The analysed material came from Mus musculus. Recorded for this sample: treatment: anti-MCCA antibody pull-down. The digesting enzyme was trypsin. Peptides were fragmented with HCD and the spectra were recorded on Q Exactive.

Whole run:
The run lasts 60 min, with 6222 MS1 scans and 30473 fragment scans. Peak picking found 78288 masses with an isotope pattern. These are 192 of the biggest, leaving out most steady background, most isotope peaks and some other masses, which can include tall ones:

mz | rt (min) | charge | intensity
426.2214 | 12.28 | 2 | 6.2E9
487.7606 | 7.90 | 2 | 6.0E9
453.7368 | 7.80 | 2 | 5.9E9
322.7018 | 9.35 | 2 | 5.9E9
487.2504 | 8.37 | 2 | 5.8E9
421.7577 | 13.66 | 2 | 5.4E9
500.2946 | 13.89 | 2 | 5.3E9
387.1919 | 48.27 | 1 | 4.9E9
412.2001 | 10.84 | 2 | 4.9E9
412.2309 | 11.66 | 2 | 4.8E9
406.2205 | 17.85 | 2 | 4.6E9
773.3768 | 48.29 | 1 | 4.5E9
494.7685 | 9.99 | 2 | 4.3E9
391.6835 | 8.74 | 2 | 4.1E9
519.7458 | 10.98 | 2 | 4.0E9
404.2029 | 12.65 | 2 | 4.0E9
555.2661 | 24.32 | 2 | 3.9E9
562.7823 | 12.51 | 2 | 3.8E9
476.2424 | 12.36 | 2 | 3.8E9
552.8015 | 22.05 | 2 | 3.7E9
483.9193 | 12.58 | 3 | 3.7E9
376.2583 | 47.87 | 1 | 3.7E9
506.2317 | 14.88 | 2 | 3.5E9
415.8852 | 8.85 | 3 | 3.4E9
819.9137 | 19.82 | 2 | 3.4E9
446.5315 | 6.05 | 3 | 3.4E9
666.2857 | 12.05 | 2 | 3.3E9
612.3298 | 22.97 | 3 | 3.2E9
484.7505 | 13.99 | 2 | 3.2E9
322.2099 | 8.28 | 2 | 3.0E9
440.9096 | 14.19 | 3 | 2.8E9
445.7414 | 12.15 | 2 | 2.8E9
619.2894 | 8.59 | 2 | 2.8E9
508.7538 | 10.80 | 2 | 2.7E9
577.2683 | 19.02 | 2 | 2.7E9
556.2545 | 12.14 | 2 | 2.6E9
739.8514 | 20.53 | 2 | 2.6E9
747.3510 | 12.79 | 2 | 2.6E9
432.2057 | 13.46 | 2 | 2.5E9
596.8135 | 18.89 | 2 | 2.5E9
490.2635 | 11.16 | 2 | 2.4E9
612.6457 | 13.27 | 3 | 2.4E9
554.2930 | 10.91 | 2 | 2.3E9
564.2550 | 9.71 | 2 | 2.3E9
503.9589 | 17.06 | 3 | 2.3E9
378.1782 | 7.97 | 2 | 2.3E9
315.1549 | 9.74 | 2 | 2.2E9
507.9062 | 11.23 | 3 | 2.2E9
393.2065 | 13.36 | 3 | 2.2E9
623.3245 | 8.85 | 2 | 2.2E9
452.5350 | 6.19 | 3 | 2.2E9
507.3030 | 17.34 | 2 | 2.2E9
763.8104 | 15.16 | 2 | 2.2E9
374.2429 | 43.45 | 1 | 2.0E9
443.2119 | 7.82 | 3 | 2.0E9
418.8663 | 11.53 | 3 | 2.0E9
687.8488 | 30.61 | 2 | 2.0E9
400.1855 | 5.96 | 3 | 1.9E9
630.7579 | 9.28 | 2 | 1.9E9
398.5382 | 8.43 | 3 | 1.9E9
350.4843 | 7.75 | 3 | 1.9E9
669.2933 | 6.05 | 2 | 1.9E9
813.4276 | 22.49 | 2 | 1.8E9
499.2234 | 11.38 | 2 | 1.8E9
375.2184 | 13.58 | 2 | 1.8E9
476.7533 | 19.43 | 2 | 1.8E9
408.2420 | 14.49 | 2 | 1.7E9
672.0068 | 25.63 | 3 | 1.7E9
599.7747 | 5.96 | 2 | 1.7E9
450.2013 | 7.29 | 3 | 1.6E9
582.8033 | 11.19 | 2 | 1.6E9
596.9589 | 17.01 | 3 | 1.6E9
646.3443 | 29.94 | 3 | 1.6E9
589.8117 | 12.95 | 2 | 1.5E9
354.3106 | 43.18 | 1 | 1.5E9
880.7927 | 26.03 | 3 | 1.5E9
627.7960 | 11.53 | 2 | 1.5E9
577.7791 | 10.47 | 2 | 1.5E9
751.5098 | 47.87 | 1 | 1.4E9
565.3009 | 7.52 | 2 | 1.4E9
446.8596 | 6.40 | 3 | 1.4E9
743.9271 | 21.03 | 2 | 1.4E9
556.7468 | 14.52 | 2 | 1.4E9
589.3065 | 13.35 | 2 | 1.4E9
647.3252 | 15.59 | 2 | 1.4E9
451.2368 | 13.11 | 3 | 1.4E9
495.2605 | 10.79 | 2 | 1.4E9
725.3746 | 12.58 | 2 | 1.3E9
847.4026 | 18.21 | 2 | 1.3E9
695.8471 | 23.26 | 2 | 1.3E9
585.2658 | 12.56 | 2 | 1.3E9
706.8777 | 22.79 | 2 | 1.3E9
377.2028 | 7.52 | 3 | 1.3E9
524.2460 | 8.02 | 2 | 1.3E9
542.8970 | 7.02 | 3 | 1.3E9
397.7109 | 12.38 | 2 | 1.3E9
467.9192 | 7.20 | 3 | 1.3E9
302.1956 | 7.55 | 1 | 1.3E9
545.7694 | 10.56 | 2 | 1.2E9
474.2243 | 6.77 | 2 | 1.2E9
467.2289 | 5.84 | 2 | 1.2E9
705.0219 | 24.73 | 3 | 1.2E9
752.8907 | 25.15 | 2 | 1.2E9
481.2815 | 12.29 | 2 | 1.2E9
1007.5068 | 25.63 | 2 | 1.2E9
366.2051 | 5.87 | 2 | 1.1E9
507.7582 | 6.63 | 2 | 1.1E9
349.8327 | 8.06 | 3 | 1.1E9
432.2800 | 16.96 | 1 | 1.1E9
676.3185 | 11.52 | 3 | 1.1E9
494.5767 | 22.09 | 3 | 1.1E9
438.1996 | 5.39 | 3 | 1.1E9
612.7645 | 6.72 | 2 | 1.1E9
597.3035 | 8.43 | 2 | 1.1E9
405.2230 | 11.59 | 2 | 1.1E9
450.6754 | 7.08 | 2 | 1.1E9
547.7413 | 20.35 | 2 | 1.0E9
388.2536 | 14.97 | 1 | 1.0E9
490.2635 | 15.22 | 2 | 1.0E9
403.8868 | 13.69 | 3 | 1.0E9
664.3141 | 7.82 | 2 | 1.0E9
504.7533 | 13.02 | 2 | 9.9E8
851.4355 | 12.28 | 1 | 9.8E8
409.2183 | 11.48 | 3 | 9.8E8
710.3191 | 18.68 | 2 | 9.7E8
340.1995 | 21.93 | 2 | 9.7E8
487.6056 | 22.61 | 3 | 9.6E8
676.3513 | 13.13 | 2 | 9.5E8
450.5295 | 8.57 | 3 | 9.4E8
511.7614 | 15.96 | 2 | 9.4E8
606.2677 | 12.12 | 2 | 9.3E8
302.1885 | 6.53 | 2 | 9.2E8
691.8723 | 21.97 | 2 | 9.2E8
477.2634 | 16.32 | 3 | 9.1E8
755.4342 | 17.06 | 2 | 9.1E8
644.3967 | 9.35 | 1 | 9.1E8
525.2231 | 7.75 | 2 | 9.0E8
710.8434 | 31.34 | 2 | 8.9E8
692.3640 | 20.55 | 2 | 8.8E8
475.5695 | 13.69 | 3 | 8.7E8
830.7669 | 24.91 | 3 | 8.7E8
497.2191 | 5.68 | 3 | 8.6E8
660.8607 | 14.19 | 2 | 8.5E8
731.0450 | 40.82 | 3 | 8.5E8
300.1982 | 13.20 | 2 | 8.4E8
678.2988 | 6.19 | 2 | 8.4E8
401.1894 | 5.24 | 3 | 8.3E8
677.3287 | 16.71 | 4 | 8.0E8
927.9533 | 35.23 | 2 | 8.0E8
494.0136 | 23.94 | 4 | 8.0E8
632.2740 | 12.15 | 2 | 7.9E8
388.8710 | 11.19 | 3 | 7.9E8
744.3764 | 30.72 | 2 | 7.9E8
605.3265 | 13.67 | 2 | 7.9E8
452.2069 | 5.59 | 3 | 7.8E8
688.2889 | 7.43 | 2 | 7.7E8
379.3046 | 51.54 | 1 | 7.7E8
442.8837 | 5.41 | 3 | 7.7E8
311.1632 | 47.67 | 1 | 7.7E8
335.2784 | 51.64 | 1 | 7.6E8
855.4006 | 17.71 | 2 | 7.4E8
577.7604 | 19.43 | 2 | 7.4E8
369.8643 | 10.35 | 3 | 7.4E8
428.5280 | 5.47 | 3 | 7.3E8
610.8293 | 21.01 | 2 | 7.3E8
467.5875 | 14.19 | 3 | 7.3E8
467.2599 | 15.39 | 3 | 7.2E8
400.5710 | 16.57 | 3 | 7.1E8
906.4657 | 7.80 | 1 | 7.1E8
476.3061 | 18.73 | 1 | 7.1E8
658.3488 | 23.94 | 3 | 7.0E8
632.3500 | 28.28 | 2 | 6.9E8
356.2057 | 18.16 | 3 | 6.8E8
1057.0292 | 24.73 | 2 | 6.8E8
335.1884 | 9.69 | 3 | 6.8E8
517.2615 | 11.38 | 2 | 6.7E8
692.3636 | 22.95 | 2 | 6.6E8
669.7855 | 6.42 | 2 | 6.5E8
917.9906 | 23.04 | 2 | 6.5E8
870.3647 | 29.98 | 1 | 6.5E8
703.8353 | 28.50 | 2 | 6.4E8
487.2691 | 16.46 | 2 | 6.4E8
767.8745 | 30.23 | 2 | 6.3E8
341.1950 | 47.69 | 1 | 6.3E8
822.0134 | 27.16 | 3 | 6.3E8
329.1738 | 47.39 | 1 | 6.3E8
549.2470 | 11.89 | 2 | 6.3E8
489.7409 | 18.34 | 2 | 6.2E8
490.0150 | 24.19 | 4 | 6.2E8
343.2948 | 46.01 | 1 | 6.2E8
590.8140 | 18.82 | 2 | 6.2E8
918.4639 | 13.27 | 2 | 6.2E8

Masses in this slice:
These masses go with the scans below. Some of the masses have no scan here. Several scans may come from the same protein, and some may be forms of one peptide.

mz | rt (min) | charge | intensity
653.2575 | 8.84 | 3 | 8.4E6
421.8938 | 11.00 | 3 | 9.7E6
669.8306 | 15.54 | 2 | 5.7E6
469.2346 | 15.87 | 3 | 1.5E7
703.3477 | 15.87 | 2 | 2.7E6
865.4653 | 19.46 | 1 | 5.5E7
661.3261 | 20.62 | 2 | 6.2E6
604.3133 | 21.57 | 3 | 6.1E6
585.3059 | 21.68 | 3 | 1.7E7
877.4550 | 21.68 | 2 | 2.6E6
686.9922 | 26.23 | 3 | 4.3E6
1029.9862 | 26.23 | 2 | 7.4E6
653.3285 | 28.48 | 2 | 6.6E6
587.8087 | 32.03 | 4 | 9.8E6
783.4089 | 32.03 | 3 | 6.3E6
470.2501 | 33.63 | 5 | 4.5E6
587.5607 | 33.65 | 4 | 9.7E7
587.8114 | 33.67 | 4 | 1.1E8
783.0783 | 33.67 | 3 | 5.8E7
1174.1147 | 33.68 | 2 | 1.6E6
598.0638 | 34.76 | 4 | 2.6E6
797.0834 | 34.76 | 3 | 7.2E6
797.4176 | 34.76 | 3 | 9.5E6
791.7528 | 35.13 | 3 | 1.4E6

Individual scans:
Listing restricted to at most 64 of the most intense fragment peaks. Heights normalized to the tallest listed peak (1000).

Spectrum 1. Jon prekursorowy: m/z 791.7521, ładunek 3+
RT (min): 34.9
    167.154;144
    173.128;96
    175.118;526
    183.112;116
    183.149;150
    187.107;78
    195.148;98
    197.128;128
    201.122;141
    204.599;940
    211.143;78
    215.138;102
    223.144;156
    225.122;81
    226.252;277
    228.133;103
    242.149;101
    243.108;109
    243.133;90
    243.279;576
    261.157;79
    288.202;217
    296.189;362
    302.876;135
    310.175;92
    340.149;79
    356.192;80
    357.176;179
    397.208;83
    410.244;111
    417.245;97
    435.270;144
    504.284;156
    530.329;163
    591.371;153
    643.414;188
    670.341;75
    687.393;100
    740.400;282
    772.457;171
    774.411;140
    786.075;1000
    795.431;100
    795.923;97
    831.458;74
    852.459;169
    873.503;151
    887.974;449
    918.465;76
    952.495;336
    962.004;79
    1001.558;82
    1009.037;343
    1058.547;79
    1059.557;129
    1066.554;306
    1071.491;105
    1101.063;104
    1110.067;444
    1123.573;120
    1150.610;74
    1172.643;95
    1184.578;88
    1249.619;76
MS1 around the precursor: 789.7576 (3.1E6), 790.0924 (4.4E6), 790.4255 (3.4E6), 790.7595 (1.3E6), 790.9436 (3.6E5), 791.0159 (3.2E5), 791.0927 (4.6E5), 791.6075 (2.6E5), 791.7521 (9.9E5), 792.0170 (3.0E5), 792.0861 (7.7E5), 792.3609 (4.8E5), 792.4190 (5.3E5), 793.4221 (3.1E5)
Assigned peaks: 786.075 (p-NH3^3), 175.118 (y1), 887.974 (y15^2), 1110.067 (y19^2), 296.189 (y4^2), 1009.037 (y17^2), 952.495 (y16^2), 1066.554 (y18^2), 357.176 (b3), 852.459 (y14^2), 591.371 (y4), 1059.557 (y8-NH3), 410.244 (y6^2), 1071.491 (b10), 1101.063 (y19-H2O^2), 215.138 (LE-CO internal), 242.149 (b2), 795.431 (y13^2), 687.393 (y11^2), 1172.643 (y9-NH3), 243.133 (LE internal), 1184.578 (b11), 225.122 (b2-NH3), 261.157 (FL internal), 340.149 (b3-NH3), 670.341 (b6)
Putative peptide: (+26.02)-KSDLEANSEALIQEIDFLRR (prob. 0.90)

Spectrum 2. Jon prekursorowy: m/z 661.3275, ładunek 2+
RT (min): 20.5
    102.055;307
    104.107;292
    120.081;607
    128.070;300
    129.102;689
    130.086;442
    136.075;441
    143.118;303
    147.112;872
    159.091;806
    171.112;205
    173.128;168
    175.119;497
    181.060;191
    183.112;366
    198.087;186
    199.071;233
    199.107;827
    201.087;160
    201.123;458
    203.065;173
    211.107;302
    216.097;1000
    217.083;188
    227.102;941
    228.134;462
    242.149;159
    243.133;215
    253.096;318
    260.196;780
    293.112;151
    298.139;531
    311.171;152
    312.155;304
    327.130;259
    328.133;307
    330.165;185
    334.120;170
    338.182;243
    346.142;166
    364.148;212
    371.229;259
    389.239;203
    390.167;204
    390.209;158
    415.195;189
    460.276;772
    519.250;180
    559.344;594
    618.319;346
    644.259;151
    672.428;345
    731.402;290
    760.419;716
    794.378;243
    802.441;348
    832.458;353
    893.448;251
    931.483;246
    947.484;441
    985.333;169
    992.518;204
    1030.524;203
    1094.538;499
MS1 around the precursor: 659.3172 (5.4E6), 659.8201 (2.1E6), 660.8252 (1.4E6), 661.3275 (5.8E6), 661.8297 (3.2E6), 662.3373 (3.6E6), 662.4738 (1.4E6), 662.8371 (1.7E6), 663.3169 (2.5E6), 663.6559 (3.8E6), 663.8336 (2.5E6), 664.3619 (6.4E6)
Assigned peaks: 147.112 (y1), 260.196 (y2), 460.276 (y4), 129.102 (y1-H2O), 559.344 (y5), 228.134 (b2), 130.086 (y1-NH3), 947.484 (y8), 832.458 (y7), 672.428 (y6), 102.055 (immonium E), 211.107 (b2-NH3), 371.229 (y3-H2O), 389.239 (y3), 1030.524 (y9-CH4SO), 311.171 (b3-CH4SO)
Putative peptide: LNM(+15.99)DC(+57.02)IVAEIK (prob. 0.99)

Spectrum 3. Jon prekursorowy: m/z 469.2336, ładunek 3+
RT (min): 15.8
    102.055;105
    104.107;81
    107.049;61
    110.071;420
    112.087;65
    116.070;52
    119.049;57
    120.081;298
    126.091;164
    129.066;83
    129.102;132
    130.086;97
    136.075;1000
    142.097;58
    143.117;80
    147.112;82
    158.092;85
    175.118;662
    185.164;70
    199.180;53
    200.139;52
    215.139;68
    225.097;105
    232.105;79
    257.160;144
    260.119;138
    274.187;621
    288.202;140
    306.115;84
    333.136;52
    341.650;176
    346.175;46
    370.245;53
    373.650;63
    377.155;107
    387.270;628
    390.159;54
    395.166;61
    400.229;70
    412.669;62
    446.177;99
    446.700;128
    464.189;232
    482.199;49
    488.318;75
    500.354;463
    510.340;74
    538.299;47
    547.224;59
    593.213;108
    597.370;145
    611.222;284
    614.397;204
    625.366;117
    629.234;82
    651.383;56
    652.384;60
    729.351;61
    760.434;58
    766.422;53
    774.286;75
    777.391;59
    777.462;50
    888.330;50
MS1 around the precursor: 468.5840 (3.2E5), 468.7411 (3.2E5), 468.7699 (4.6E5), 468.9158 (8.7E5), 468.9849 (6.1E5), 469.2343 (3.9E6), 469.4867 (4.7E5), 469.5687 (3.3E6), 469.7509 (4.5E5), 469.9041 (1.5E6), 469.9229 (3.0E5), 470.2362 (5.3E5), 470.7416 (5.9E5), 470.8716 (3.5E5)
Assigned peaks: 136.075 (immonium Y), 175.118 (y1), 387.270 (y3), 274.187 (y2), 500.354 (y4), 110.071 (immonium H), 611.222 (b5-H2O), 464.189 (b4-H2O), 614.397 (y5), 597.370 (y5-NH3), 257.160 (y2-NH3), 377.155 (b3-H2O), 102.055 (a1), 225.097 (HS internal), 158.092 (y1-NH3), 306.115 (b5-H2O^2), 629.234 (b5), 774.286 (b6-H2O), 112.087 (immonium R-NH3), 395.166 (b3), 760.434 (y6-NH3), 370.245 (y3-NH3), 888.330 (b7-H2O), 777.462 (y6), 482.199 (b4)
Putative peptide: EQHSM(+15.99)YNLLVR (prob. 0.99)

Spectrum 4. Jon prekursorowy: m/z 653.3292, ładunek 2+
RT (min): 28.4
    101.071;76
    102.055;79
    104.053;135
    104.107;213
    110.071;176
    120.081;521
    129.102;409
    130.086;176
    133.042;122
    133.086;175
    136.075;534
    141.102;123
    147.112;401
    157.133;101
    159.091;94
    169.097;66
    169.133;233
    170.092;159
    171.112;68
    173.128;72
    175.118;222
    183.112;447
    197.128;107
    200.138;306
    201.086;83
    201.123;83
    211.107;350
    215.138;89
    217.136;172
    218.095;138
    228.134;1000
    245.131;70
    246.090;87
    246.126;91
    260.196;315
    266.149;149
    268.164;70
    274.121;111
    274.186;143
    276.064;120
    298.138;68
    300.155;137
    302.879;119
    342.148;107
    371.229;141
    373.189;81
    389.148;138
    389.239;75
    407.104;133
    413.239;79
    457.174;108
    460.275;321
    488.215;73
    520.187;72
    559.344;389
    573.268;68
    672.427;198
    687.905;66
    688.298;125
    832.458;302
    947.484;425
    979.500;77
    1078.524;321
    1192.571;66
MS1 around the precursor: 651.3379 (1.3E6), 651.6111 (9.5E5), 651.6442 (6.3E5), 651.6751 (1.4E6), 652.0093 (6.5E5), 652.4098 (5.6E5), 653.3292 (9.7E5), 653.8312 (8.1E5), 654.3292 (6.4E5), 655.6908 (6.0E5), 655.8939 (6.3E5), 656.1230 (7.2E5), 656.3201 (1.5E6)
Compared with scan 2, the neutral mass is about 16.00 Da lighter. Shared peaks include that scan's y1, y2, y3, y4, y5, y6, y7 and y8.
Assigned peaks: 228.134 (b2), 947.484 (y8), 129.102 (y1-H2O), 147.112 (y1), 559.344 (y5), 211.107 (b2-NH3), 460.275 (y4), 1078.524 (y9), 260.196 (y2), 200.138 (a2), 832.458 (y7), 672.427 (y6), 130.086 (y1-NH3), 371.229 (y3-H2O), 218.095 (NM-CO internal), 389.148 (DC(+57.02)I internal), 300.155 (VAE internal), 104.053 (immonium M), 407.104 (MDC(+57.02) internal), 133.042 (immonium C(cam)), 276.064 (DC(+57.02) internal), 274.121 (C(+57.02)I internal), 457.174 (b4-NH3), 342.148 (b3-NH3), 246.126 (C(+57.02)I-CO internal), 246.090 (NM internal), 201.086 (AE internal), 373.189 (C(+57.02)IV internal), 413.239 (IVAE internal), 102.055 (immonium E), 389.239 (y3), 488.215 (DC(+57.02)IV internal), 520.187 (MDC(+57.02)I internal), 171.112 (VA internal), 1192.571 (y10)
Putative peptide: LNMDC(+57.02)IVAEIK (prob. 0.99)

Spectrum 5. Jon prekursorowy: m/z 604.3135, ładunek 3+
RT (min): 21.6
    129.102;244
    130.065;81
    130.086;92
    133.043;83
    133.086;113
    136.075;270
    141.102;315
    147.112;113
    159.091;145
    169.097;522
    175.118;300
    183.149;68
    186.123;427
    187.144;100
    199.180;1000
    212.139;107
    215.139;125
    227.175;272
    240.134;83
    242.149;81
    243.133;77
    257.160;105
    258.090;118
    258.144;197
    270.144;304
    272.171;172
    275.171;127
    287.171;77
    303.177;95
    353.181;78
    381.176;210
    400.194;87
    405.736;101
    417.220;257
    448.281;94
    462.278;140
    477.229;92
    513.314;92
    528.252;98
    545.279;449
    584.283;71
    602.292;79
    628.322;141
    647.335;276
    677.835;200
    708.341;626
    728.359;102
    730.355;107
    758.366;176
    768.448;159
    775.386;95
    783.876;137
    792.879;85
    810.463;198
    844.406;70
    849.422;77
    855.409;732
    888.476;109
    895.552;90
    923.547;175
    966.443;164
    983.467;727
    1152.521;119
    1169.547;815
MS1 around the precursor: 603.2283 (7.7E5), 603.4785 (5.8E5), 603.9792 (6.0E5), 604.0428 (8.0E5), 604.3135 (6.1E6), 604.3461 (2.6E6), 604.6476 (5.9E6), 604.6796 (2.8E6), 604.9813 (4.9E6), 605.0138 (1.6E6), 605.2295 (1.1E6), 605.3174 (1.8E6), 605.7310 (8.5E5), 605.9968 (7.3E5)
Assigned peaks: 199.180 (a2), 1169.547 (y8), 855.409 (y6), 983.467 (y7), 708.341 (y5), 545.279 (y4), 175.118 (y1), 227.175 (b2), 136.075 (immonium Y), 417.220 (y3), 677.835 (y9^2), 966.443 (y7-NH3), 159.091 (immonium W), 783.876 (y11-H2O^2), 215.139 (LE-CO internal), 1152.521 (y8-NH3), 728.359 (y10^2), 528.252 (y4-NH3), 303.177 (y2), 400.194 (y3-NH3), 792.879 (y11^2), 602.292 (ETK(+57.02)W internal), 287.171 (TK(+57.02) internal), 849.422 (y12^2), 243.133 (LE internal)
Putative peptide: LLETK(+57.02)WQFYQNQR (prob. 0.90)

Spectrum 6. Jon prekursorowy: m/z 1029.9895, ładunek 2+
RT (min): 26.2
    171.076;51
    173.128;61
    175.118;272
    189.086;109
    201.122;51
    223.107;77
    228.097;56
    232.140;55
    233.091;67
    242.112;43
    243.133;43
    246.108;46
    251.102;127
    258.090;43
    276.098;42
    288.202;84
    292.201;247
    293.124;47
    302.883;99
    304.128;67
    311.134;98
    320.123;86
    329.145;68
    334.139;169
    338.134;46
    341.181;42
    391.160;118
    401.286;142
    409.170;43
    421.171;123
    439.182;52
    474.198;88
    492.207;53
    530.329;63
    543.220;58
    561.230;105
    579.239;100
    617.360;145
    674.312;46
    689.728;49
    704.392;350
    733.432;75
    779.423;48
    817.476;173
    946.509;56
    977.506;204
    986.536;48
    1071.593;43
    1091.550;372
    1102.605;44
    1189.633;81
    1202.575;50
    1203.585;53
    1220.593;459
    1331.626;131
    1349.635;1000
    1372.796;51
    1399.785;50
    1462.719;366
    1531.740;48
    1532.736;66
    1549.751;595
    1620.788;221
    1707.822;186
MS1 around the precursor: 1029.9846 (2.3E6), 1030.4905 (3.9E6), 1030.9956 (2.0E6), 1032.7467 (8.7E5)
Assigned peaks: 1349.635 (y11), 1549.751 (y13), 1220.593 (y10), 1091.550 (y9), 1462.719 (y12), 704.392 (y6), 175.118 (y1), 1620.788 (y14), 977.506 (y8), 1707.822 (y15), 817.476 (y7), 334.139 (b3-H2O), 617.360 (y5), 401.286 (y3), 1331.626 (y11-H2O), 251.102 (SY internal), 421.171 (b4-H2O), 189.086 (b2), 579.239 (b6-H2O), 320.123 (SYS-H2O internal), 288.202 (y2), 223.107 (SY-CO internal), 233.091 (SY-H2O internal), 1532.736 (y13-NH3), 530.329 (y4), 173.128 (SI-CO internal), 228.097 (SAS-H2O internal), 1203.585 (y10-H2O M+1), 492.207 (b5-H2O), 439.182 (b4), 201.122 (SI internal), 171.076 (b2-H2O), 1202.575 (y10-H2O), 1531.740 (y13-H2O), 338.134 (SYS internal), 246.108 (SAS internal), 409.170 (SYSA internal), 243.133 (IE internal)
Putative peptide: TSYSASIEENC(+57.02)LSSELIR (prob. 0.99)

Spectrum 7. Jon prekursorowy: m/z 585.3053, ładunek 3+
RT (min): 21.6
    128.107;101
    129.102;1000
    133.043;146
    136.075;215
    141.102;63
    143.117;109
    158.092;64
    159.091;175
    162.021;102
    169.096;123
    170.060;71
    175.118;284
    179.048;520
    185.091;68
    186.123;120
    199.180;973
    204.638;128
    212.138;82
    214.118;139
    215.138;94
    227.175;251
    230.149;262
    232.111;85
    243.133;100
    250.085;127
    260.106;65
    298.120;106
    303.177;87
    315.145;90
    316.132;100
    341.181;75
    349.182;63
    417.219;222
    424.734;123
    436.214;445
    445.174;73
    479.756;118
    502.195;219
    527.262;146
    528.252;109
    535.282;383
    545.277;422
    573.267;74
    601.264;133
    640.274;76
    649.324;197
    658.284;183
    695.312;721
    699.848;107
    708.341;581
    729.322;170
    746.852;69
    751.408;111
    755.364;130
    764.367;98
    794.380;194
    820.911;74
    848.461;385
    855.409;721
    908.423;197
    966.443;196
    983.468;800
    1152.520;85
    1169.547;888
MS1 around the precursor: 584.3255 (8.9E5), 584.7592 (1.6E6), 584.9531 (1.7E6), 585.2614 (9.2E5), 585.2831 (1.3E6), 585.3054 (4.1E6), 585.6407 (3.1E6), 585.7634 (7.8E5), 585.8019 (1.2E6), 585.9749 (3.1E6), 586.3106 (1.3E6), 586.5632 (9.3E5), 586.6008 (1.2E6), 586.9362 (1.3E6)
Against scan 5, this peptide measures about 57.02 Da lighter. Shared peaks include that scan's y1, y2, y3, y4, y5, y6, y7 and y8. Shifted by that mass, divided by the ion's charge: scan 5's y9^2 to 649.324, y10^2 to 699.848, y11^2 to 764.367, y12^2 to 820.911.
Assigned peaks: 199.180 (a2), 1169.547 (y8), 983.468 (y7), 855.409 (y6), 708.341 (y5), 545.277 (y4), 175.118 (y1), 230.149 (TK internal), 227.175 (b2), 417.219 (y3), 136.075 (immonium Y), 649.324 (y9^2), 966.443 (y7-NH3), 159.091 (immonium W), 755.364 (y11-H2O^2), 528.252 (y4-NH3), 699.848 (y10^2), 243.133 (LE internal), 764.367 (y11^2), 215.138 (LE-CO internal), 315.145 (WQ internal), 303.177 (y2), 1152.520 (y8-NH3), 212.138 (TK-H2O internal), 820.911 (y12^2), 158.092 (y1-NH3)
Putative peptide: LLETKWQFYQNQR (prob. 0.99)

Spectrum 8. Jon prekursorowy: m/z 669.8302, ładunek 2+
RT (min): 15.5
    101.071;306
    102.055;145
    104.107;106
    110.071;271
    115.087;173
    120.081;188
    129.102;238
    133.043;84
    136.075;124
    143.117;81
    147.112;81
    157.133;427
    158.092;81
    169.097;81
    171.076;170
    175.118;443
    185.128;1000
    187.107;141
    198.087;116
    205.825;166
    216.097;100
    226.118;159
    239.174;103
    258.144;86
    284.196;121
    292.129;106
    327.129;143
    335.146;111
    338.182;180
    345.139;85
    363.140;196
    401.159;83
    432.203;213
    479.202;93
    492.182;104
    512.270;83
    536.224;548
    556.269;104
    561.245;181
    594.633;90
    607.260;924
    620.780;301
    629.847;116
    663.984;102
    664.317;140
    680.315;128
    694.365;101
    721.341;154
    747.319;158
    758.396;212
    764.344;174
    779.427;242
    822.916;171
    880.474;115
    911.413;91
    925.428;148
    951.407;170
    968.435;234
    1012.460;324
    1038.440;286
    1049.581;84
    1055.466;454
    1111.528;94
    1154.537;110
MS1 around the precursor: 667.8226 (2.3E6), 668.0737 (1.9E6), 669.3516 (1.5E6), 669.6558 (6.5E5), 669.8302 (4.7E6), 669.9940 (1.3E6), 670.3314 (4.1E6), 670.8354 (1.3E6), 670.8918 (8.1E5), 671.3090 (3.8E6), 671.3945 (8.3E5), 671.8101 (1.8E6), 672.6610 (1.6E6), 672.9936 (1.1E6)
Assigned peaks: 185.128 (b2), 607.260 (y6), 536.224 (y5), 1055.466 (y10), 175.118 (y1), 157.133 (a2), 1038.440 (y10-NH3), 968.435 (y9), 120.081 (immonium F), 764.344 (y7), 951.407 (y9-NH3), 747.319 (y7-NH3), 187.107 (VS internal), 284.196 (b3), 198.087 (AGS-H2O internal), 1154.537 (y11), 292.129 (SGF internal), 216.097 (AGS internal), 479.202 (y4), 911.413 (y8), 258.144 (AVS internal), 133.043 (immonium C(cam)), 158.092 (y1-NH3), 169.097 (VS-H2O internal)
Putative peptide: IAVSGFR(+0.98)AGSC(+57.02)GR (prob. 0.90)

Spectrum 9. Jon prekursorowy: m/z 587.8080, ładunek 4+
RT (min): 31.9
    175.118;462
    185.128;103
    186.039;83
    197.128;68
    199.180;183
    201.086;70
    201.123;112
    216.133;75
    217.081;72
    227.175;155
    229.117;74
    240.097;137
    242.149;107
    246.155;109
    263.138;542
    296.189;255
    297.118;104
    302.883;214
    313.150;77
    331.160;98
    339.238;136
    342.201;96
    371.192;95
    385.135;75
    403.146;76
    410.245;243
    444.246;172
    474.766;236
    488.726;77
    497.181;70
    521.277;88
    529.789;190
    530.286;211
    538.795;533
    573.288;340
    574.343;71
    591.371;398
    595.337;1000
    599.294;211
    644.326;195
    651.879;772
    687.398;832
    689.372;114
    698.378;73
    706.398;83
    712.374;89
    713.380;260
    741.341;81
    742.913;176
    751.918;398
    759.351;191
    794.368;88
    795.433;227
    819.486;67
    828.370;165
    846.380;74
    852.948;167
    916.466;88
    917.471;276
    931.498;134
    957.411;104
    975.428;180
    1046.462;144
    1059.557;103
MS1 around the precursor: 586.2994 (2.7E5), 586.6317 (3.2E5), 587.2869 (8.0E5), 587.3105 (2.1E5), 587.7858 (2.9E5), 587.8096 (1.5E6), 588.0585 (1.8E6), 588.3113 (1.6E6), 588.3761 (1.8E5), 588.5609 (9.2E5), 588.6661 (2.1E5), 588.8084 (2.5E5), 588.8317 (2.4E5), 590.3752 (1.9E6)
Against scan 1, this peptide measures about 25.03 Da lighter. The peaks in common include that scan's y1, y4, y4^2, y6^2, y11^2 and y13^2. Shifted by that mass: that scan's b10 to 1046.462.
Assigned peaks: 595.337 (y9^2), 687.398 (y11^2), 651.879 (y10^2), 538.795 (y8^2), 175.118 (y1), 591.371 (y4), 751.918 (y12^2), 573.288 (b5), 296.189 (y4^2), 410.245 (y6^2), 474.766 (y7^2), 795.433 (y13^2), 530.286 (y8-NH3^2), 644.326 (b6), 759.351 (b7), 529.789 (y8-H2O^2), 199.180 (LI-CO internal), 975.428 (b9), 742.913 (y12-H2O^2), 444.246 (b4), 852.948 (y14^2), 828.370 (b8-H2O), 227.175 (LI internal), 1046.462 (b10), 931.498 (y7-NH3), 689.372 (y5-NH3), 201.123 (DL-CO internal), 242.149 (IQ internal), 957.411 (b9-H2O), 1059.557 (y8-NH3), 185.128 (AL internal), 331.160 (b3), 371.192 (IQE internal), 706.398 (y5), 741.341 (b7-H2O), 313.150 (b3-H2O), 403.146 (EAN(+0.98)S internal), 216.133 (b2), 229.117 (DL internal), 846.380 (b8), 217.081 (SE internal), 574.343 (y4-NH3), 201.086 (EA internal), 819.486 (y6)
Putative peptide: KSDLEAN(+0.98)SEALIQEIDFLRR (prob. 0.99)

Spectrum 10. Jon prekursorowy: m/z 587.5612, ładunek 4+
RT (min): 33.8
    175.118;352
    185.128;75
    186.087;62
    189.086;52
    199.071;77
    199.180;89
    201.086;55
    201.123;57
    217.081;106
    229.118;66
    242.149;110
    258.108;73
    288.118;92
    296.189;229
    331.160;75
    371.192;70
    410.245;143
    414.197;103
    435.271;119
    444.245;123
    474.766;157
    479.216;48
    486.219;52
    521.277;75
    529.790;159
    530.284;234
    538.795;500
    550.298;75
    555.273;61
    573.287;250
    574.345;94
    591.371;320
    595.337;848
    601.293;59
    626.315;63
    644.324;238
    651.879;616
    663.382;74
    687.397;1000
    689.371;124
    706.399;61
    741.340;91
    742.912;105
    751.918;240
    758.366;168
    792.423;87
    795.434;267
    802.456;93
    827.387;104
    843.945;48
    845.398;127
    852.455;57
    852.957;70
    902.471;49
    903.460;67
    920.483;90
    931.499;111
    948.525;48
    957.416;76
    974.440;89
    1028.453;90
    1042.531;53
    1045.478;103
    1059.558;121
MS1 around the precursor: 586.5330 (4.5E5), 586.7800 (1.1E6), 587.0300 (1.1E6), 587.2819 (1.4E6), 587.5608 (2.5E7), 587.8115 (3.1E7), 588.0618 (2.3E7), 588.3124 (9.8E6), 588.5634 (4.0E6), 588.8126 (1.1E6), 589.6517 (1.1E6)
Relative to scan 9, this peptide measures about 0.99 Da lighter. Recurring here: that scan's y6^2, y7^2, y8^2, y9^2, y10^2, y11^2, y12^2 and y13^2. Shifted by that mass, divided by the ion's charge: that scan's b7 to 758.366, b8 to 845.398, b9 to 974.440, b10 to 1045.478, y14^2 to 852.455.
Assigned peaks: 687.397 (y11^2), 595.337 (y9^2), 651.879 (y10^2), 538.795 (y8^2), 175.118 (y1), 591.371 (y4), 795.434 (y13^2), 573.287 (b5), 751.918 (y12^2), 644.324 (b6), 530.284 (y8-NH3^2), 296.189 (y4^2), 758.366 (b7), 529.790 (y8-H2O^2), 474.766 (y7^2), 410.245 (y6^2), 845.398 (b8), 689.371 (y5-NH3), 444.245 (b4), 1059.558 (y8-NH3), 931.499 (y7-NH3), 242.149 (IQ internal), 217.081 (SE internal), 742.912 (y12-H2O^2), 827.387 (b8-H2O), 414.197 (b8-H2O^2), 1045.478 (b10), 574.345 (y4-NH3), 802.456 (y6-NH3), 288.118 (SEA internal), 741.340 (b7-NH3), 1028.453 (b10-NH3), 974.440 (b9), 199.071 (SE-H2O internal), 957.416 (b9-NH3), 331.160 (b3), 185.128 (AL internal), 258.108 (QE internal), 371.192 (IQE internal), 852.957 (y14^2 M+1), 229.118 (DL internal), 626.315 (b6-H2O), 186.087 (AN internal), 555.273 (b5-H2O), 706.399 (y5), 852.455 (y14^2), 201.123 (DL-CO internal), 201.086 (EA internal), 486.219 (QEID internal), 189.086 (SE-CO internal), 843.945 (y14-NH3^2), 948.525 (y7)
Putative peptide: KSDLEANSEALIQEIDFLRR (prob. 0.99)

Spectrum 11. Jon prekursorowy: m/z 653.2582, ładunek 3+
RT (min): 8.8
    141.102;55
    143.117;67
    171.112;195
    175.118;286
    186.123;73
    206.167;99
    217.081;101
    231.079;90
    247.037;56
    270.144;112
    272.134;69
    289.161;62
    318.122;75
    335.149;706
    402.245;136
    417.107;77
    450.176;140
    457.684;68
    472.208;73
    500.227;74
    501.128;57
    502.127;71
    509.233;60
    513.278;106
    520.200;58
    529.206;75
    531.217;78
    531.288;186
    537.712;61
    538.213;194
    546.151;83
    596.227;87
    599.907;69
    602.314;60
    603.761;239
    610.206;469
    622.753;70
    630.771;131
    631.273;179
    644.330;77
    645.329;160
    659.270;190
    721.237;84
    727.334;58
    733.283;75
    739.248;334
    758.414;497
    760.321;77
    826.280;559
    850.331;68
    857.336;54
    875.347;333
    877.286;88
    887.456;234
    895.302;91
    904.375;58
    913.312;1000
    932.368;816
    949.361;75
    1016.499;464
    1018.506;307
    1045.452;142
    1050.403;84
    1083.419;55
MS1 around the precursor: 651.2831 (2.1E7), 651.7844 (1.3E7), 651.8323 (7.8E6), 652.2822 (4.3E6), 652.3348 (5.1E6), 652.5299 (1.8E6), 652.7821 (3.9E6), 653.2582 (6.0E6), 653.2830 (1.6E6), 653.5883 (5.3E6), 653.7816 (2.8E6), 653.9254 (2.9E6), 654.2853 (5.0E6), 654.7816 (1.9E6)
Assigned peaks: 913.312 (y7), 932.368 (b10), 335.149 (y2), 826.280 (y6), 610.206 (y4), 739.248 (y5), 875.347 (b9), 175.118 (y1), 171.112 (GL internal), 659.270 (b7), 1045.452 (b11), 450.176 (y3), 217.081 (y3-NH3^2), 895.302 (y7-H2O), 721.237 (y5-H2O), 531.217 (b5), 760.321 (b8), 318.122 (y2-NH3), 272.134 (DR internal), 457.684 (b10-H2O^2), 143.117 (GL-CO internal), 904.375 (a10), 1083.419 (y9), 857.336 (b9-H2O)
Putative peptide: GSDRDGATDGLSSEC(+57.02)DC(+57.02)R (prob. 0.99)

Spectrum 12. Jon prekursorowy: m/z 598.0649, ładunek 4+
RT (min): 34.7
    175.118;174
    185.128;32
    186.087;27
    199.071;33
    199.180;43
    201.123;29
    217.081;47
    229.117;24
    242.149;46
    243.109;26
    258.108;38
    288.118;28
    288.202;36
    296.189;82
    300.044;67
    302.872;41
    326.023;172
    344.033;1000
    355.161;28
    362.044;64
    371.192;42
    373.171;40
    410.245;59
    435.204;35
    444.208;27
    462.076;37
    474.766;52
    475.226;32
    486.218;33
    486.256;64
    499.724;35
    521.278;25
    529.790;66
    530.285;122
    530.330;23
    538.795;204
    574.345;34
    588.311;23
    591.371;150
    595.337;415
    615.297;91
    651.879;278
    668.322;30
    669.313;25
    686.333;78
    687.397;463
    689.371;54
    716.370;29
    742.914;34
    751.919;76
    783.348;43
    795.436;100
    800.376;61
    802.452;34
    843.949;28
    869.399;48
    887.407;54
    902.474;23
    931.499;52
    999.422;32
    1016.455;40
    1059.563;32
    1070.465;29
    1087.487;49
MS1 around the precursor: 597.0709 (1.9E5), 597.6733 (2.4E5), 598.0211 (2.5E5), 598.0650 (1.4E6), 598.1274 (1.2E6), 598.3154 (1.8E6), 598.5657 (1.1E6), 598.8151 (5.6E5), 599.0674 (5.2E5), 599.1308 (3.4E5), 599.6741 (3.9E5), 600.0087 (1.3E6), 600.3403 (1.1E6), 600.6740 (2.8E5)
Against scan 10, the neutral mass is about 42.01 Da heavier. Recurring here: scan 10's y6^2, y7^2, y8^2, y9^2, y10^2, y11^2, y12^2 and y13^2. Shifted by that mass: that scan's b3 to 373.171, b4 to 486.256, b5 to 615.297, b6 to 686.333, b7 to 800.376.
Assigned peaks: 687.397 (y11^2), 595.337 (y9^2), 651.879 (y10^2), 538.795 (y8^2), 175.118 (y1), 591.371 (y4), 530.285 (y8-NH3^2), 795.436 (y13^2), 615.297 (b5), 296.189 (y4^2), 686.333 (b6), 751.919 (y12^2), 529.790 (y8-H2O^2), 486.256 (b4), 800.376 (b7), 410.245 (y6^2), 887.407 (b8), 689.371 (y5-NH3), 931.499 (y7-NH3), 474.766 (y7^2), 1087.487 (b10), 869.399 (b8-H2O), 217.081 (SE internal), 242.149 (IQ internal), 783.348 (b7-NH3), 371.192 (IQE internal), 1016.455 (b9), 373.171 (b3), 258.108 (QE internal), 435.204 (b8-H2O^2), 499.724 (b9-H2O^2), 574.345 (y4-NH3), 742.914 (y12-H2O^2), 802.452 (y6-NH3), 199.071 (SE-H2O internal), 486.218 (QEID internal), 1059.563 (y8-NH3), 185.128 (AL internal), 999.422 (b9-NH3), 668.322 (b6-H2O), 201.123 (DL-CO internal), 1070.465 (b10-NH3), 355.161 (b3-H2O), 843.949 (y14-NH3^2), 288.118 (SEA internal), 444.208 (b8^2), 186.087 (AN internal), 669.313 (b6-NH3), 229.117 (DL internal)
Putative peptide: (+42.01)-KSDLEANSEALIQEIDFLRR (prob. 0.85)

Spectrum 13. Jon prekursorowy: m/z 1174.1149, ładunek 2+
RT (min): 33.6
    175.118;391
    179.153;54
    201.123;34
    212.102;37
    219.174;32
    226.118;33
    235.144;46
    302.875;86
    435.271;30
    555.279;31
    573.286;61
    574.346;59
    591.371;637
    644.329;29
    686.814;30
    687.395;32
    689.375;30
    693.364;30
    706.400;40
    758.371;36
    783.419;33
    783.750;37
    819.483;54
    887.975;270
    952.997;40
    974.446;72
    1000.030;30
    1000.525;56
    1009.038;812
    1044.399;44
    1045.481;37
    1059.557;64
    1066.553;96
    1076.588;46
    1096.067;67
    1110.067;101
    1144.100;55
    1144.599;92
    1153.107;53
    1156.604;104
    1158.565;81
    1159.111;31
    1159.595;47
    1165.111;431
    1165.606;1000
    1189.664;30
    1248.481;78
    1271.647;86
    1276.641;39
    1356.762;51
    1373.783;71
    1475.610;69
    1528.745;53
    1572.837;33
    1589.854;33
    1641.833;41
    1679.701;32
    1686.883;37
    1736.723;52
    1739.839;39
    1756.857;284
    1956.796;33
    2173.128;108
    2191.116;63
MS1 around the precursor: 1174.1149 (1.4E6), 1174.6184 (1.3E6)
Same neutral mass as scan 10, in a different charge state and at about the same time. Shared peaks include scan 10's b6, b7, b9, b10, y1, y4, y5 and y11^2.
Assigned peaks: 1165.606 (p-NH3^2), 1009.038 (y17^2), 591.371 (y4), 1165.111 (p-H2O^2), 175.118 (y1), 1756.857 (b16), 887.975 (y15^2), 2173.128 (b19), 1110.067 (y19^2), 1066.553 (y18^2), 1271.647 (b12), 1158.565 (b11), 974.446 (b9), 1373.783 (y11), 1059.557 (y8-NH3), 573.286 (b5), 574.346 (y4-NH3), 1000.525 (y17-NH3^2), 819.483 (y6), 1528.745 (b14), 1356.762 (y11-NH3), 1076.588 (y8), 1641.833 (b15), 706.400 (y5), 1739.839 (b16-NH3), 1045.481 (b10), 1686.883 (y14-NH3), 758.371 (b7), 1572.837 (y13-NH3), 1589.854 (y13), 687.395 (y11^2), 555.279 (b5-H2O), 1189.664 (y9), 1000.030 (y17-H2O^2), 689.375 (y5-NH3), 644.329 (b6)
Putative peptide: KSDLEANSEALIQEIDFLRR (prob. 0.99)

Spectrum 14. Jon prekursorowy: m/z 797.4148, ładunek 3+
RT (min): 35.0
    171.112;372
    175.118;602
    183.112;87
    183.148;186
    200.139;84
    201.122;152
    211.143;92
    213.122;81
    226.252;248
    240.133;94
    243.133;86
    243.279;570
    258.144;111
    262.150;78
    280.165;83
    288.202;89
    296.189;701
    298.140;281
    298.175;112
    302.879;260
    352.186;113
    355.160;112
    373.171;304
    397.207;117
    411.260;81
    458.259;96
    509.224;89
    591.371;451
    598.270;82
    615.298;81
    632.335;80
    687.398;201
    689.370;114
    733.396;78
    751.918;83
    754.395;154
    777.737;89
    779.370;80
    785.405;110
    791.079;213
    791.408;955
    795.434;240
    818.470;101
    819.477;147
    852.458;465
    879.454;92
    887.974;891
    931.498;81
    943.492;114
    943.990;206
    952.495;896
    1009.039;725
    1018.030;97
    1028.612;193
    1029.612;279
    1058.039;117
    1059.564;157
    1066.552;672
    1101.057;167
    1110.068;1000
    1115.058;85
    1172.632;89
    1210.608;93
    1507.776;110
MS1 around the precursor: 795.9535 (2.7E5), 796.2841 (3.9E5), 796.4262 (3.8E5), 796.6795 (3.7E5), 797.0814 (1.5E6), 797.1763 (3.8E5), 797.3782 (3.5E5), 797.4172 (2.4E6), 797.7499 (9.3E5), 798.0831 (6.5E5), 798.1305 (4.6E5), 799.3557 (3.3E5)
Relative to scan 10, the neutral mass is about 43.01 Da heavier. Shared peaks include that scan's y1, y4, y4^2, y11^2, y12^2, y13^2 and y14^2.
Assigned peaks: 1110.068 (y19^2), 791.408 (p-H2O^3), 952.495 (y16^2), 887.974 (y15^2), 1009.039 (y17^2), 296.189 (y4^2), 1066.552 (y18^2), 175.118 (y1), 852.458 (y14^2), 591.371 (y4), 795.434 (y13^2), 943.990 (y16-NH3^2), 687.398 (y11^2), 1101.057 (y19-H2O^2), 1059.564 (y8-NH3), 819.477 (y6), 1058.039 (y18-NH3^2), 689.370 (y5-NH3), 943.492 (y16-H2O^2), 879.454 (y15-NH3^2), 509.224 (b9^2), 1172.632 (y9-NH3), 243.133 (LE internal), 751.918 (y12^2), 931.498 (y7-NH3)
Putative peptide: (+43.01)-KSDLEANSEALIQEIDFLRR (prob. 0.90)

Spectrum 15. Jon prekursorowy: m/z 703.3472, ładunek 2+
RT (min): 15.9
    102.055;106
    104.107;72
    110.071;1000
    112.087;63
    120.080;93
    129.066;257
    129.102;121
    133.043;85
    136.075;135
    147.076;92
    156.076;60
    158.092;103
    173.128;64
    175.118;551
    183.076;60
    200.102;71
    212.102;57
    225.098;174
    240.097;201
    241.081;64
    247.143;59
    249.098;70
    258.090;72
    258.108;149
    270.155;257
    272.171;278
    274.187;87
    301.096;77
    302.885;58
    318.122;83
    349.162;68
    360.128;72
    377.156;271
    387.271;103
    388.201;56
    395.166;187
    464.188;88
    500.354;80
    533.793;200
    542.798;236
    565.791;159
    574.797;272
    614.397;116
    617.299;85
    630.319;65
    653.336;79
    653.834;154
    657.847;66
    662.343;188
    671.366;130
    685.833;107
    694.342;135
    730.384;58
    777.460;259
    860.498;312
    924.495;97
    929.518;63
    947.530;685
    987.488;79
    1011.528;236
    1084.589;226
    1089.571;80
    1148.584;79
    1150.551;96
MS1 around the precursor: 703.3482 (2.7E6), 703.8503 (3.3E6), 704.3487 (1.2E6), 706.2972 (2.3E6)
Same neutral mass as scan 3, at another charge and at about the same time. Shared peaks include that scan's b3, y1, y2, y3, y4, y5 and y6.
Assigned peaks: 110.071 (immonium H), 947.530 (y8-CH4SO), 175.118 (y1), 860.498 (y7-CH4SO), 574.797 (y9^2), 377.156 (b3-H2O), 777.460 (y6), 542.798 (y9-CH4SO^2), 1011.528 (y8), 1084.589 (y9-CH4SO), 240.097 (b2-H2O), 395.166 (b3), 225.098 (HS internal), 565.791 (y9-H2O^2), 258.108 (b2), 694.342 (p-H2O^2), 136.075 (immonium Y), 614.397 (y5), 102.055 (a1), 387.271 (y3), 158.092 (y1-NH3), 924.495 (y7), 464.188 (b4-H2O), 274.187 (y2), 500.354 (y4), 1148.584 (y9), 630.319 (y10-NH3^2), 241.081 (b2-NH3), 112.087 (immonium R-NH3)
Putative peptide: EQHSM(+15.99)YNLLVR (prob. 0.99)

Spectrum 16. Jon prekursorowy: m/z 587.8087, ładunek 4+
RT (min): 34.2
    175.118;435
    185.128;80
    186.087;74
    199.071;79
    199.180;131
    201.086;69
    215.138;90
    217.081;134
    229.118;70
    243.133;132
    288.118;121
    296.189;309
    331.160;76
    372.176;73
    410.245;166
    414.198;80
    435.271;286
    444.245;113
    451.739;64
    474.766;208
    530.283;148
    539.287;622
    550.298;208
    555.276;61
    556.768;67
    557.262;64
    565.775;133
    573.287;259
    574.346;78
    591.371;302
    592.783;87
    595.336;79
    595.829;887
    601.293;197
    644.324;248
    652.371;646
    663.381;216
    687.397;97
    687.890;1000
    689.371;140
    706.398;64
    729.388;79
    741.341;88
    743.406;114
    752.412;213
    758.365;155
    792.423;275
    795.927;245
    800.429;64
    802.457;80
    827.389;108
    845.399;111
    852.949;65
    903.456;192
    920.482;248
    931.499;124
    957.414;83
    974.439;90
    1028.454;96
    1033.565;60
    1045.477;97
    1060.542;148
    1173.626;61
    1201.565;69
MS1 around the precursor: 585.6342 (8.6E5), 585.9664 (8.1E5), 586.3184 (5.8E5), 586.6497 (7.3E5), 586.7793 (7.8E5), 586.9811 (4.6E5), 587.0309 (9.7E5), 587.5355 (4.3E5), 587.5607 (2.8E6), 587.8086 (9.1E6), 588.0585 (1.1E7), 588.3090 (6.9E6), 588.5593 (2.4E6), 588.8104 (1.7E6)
The same precursor as scan 9, but 2 min later. A modification may sit on another residue here, which would move the fragments between the two sites. The peaks in common include that scan's b6, y1, y4, y4^2, y5, y6^2, y7^2 and y14^2.
Assigned peaks: 687.890 (y11^2), 595.829 (y9^2), 652.371 (y10^2), 539.287 (y8^2), 175.118 (y1), 296.189 (y4^2), 591.371 (y4), 573.287 (b5), 644.324 (b6), 795.927 (y13^2), 752.412 (y12^2), 474.766 (y7^2), 410.245 (y6^2), 758.365 (b7), 1060.542 (y8-NH3), 530.283 (y8-H2O^2), 689.371 (y5-NH3), 217.081 (SE internal), 243.133 (LE internal), 931.499 (y7-NH3), 288.118 (SEA internal), 743.406 (y12-H2O^2), 444.245 (b4), 845.399 (b8), 827.389 (b8-H2O), 1045.477 (b10), 1028.454 (b10-NH3), 215.138 (LE-CO internal), 974.439 (b9), 741.341 (b7-NH3), 957.414 (b9-NH3), 414.198 (b8-H2O^2), 185.128 (AL internal), 802.457 (y6-NH3), 199.071 (SE-H2O internal), 574.346 (y4-NH3), 331.160 (b3), 186.087 (AN internal), 372.176 (IQ(+0.98)E internal), 229.118 (DL internal), 201.086 (EA internal), 852.949 (y14^2), 706.398 (y5), 1173.626 (y9-NH3), 555.276 (b5-H2O)
Putative peptide: KSDLEANSEALIQ(+0.98)EIDFLRR (prob. 0.99)

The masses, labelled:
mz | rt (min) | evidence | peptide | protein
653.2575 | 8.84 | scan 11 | GSDRDGATDGLSSEC(+57.02)DC(+57.02)R | Dsg4
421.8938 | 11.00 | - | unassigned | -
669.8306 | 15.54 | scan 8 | IAVSGFR(+0.98)AGSC(+57.02)GR | -
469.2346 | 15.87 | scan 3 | EQHSM(+15.99)YNLLVR | Dsg4
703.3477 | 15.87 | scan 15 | EQHSM(+15.99)YNLLVR | Dsg4
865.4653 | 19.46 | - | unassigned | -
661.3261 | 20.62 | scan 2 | LNM(+15.99)DC(+57.02)IVAEIK | -
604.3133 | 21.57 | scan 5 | LLETK(+57.02)WQFYQNQR | -
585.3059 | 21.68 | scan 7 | LLETKWQFYQNQR | -
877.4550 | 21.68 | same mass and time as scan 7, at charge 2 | LLETKWQFYQNQR | -
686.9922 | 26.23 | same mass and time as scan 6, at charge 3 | TSYSASIEENC(+57.02)LSSELIR | Dsg4
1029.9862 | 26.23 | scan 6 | TSYSASIEENC(+57.02)LSSELIR | Dsg4
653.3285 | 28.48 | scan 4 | LNMDC(+57.02)IVAEIK | -
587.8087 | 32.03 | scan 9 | KSDLEAN(+0.98)SEALIQEIDFLRR | -
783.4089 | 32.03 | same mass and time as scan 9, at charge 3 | KSDLEAN(+0.98)SEALIQEIDFLRR | -
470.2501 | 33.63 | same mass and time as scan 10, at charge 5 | KSDLEANSEALIQEIDFLRR | -
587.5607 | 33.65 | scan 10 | KSDLEANSEALIQEIDFLRR | -
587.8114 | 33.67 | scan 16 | KSDLEANSEALIQ(+0.98)EIDFLRR | -
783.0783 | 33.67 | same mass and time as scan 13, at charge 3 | KSDLEANSEALIQEIDFLRR | -
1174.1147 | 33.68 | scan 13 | KSDLEANSEALIQEIDFLRR | -
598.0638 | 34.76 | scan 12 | (+42.01)-KSDLEANSEALIQEIDFLRR | -
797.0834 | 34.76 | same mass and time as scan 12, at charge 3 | (+42.01)-KSDLEANSEALIQEIDFLRR | -
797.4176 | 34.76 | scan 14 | (+43.01)-KSDLEANSEALIQEIDFLRR | -
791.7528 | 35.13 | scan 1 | (+26.02)-KSDLEANSEALIQEIDFLRR | -

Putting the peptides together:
- Scans 3, 6, 11 and 15: 3 peptides of Desmoglein-4 (Dsg4, Q7TMD7). These scans cover residues 228-256 and 272-289 of its 1041 residues.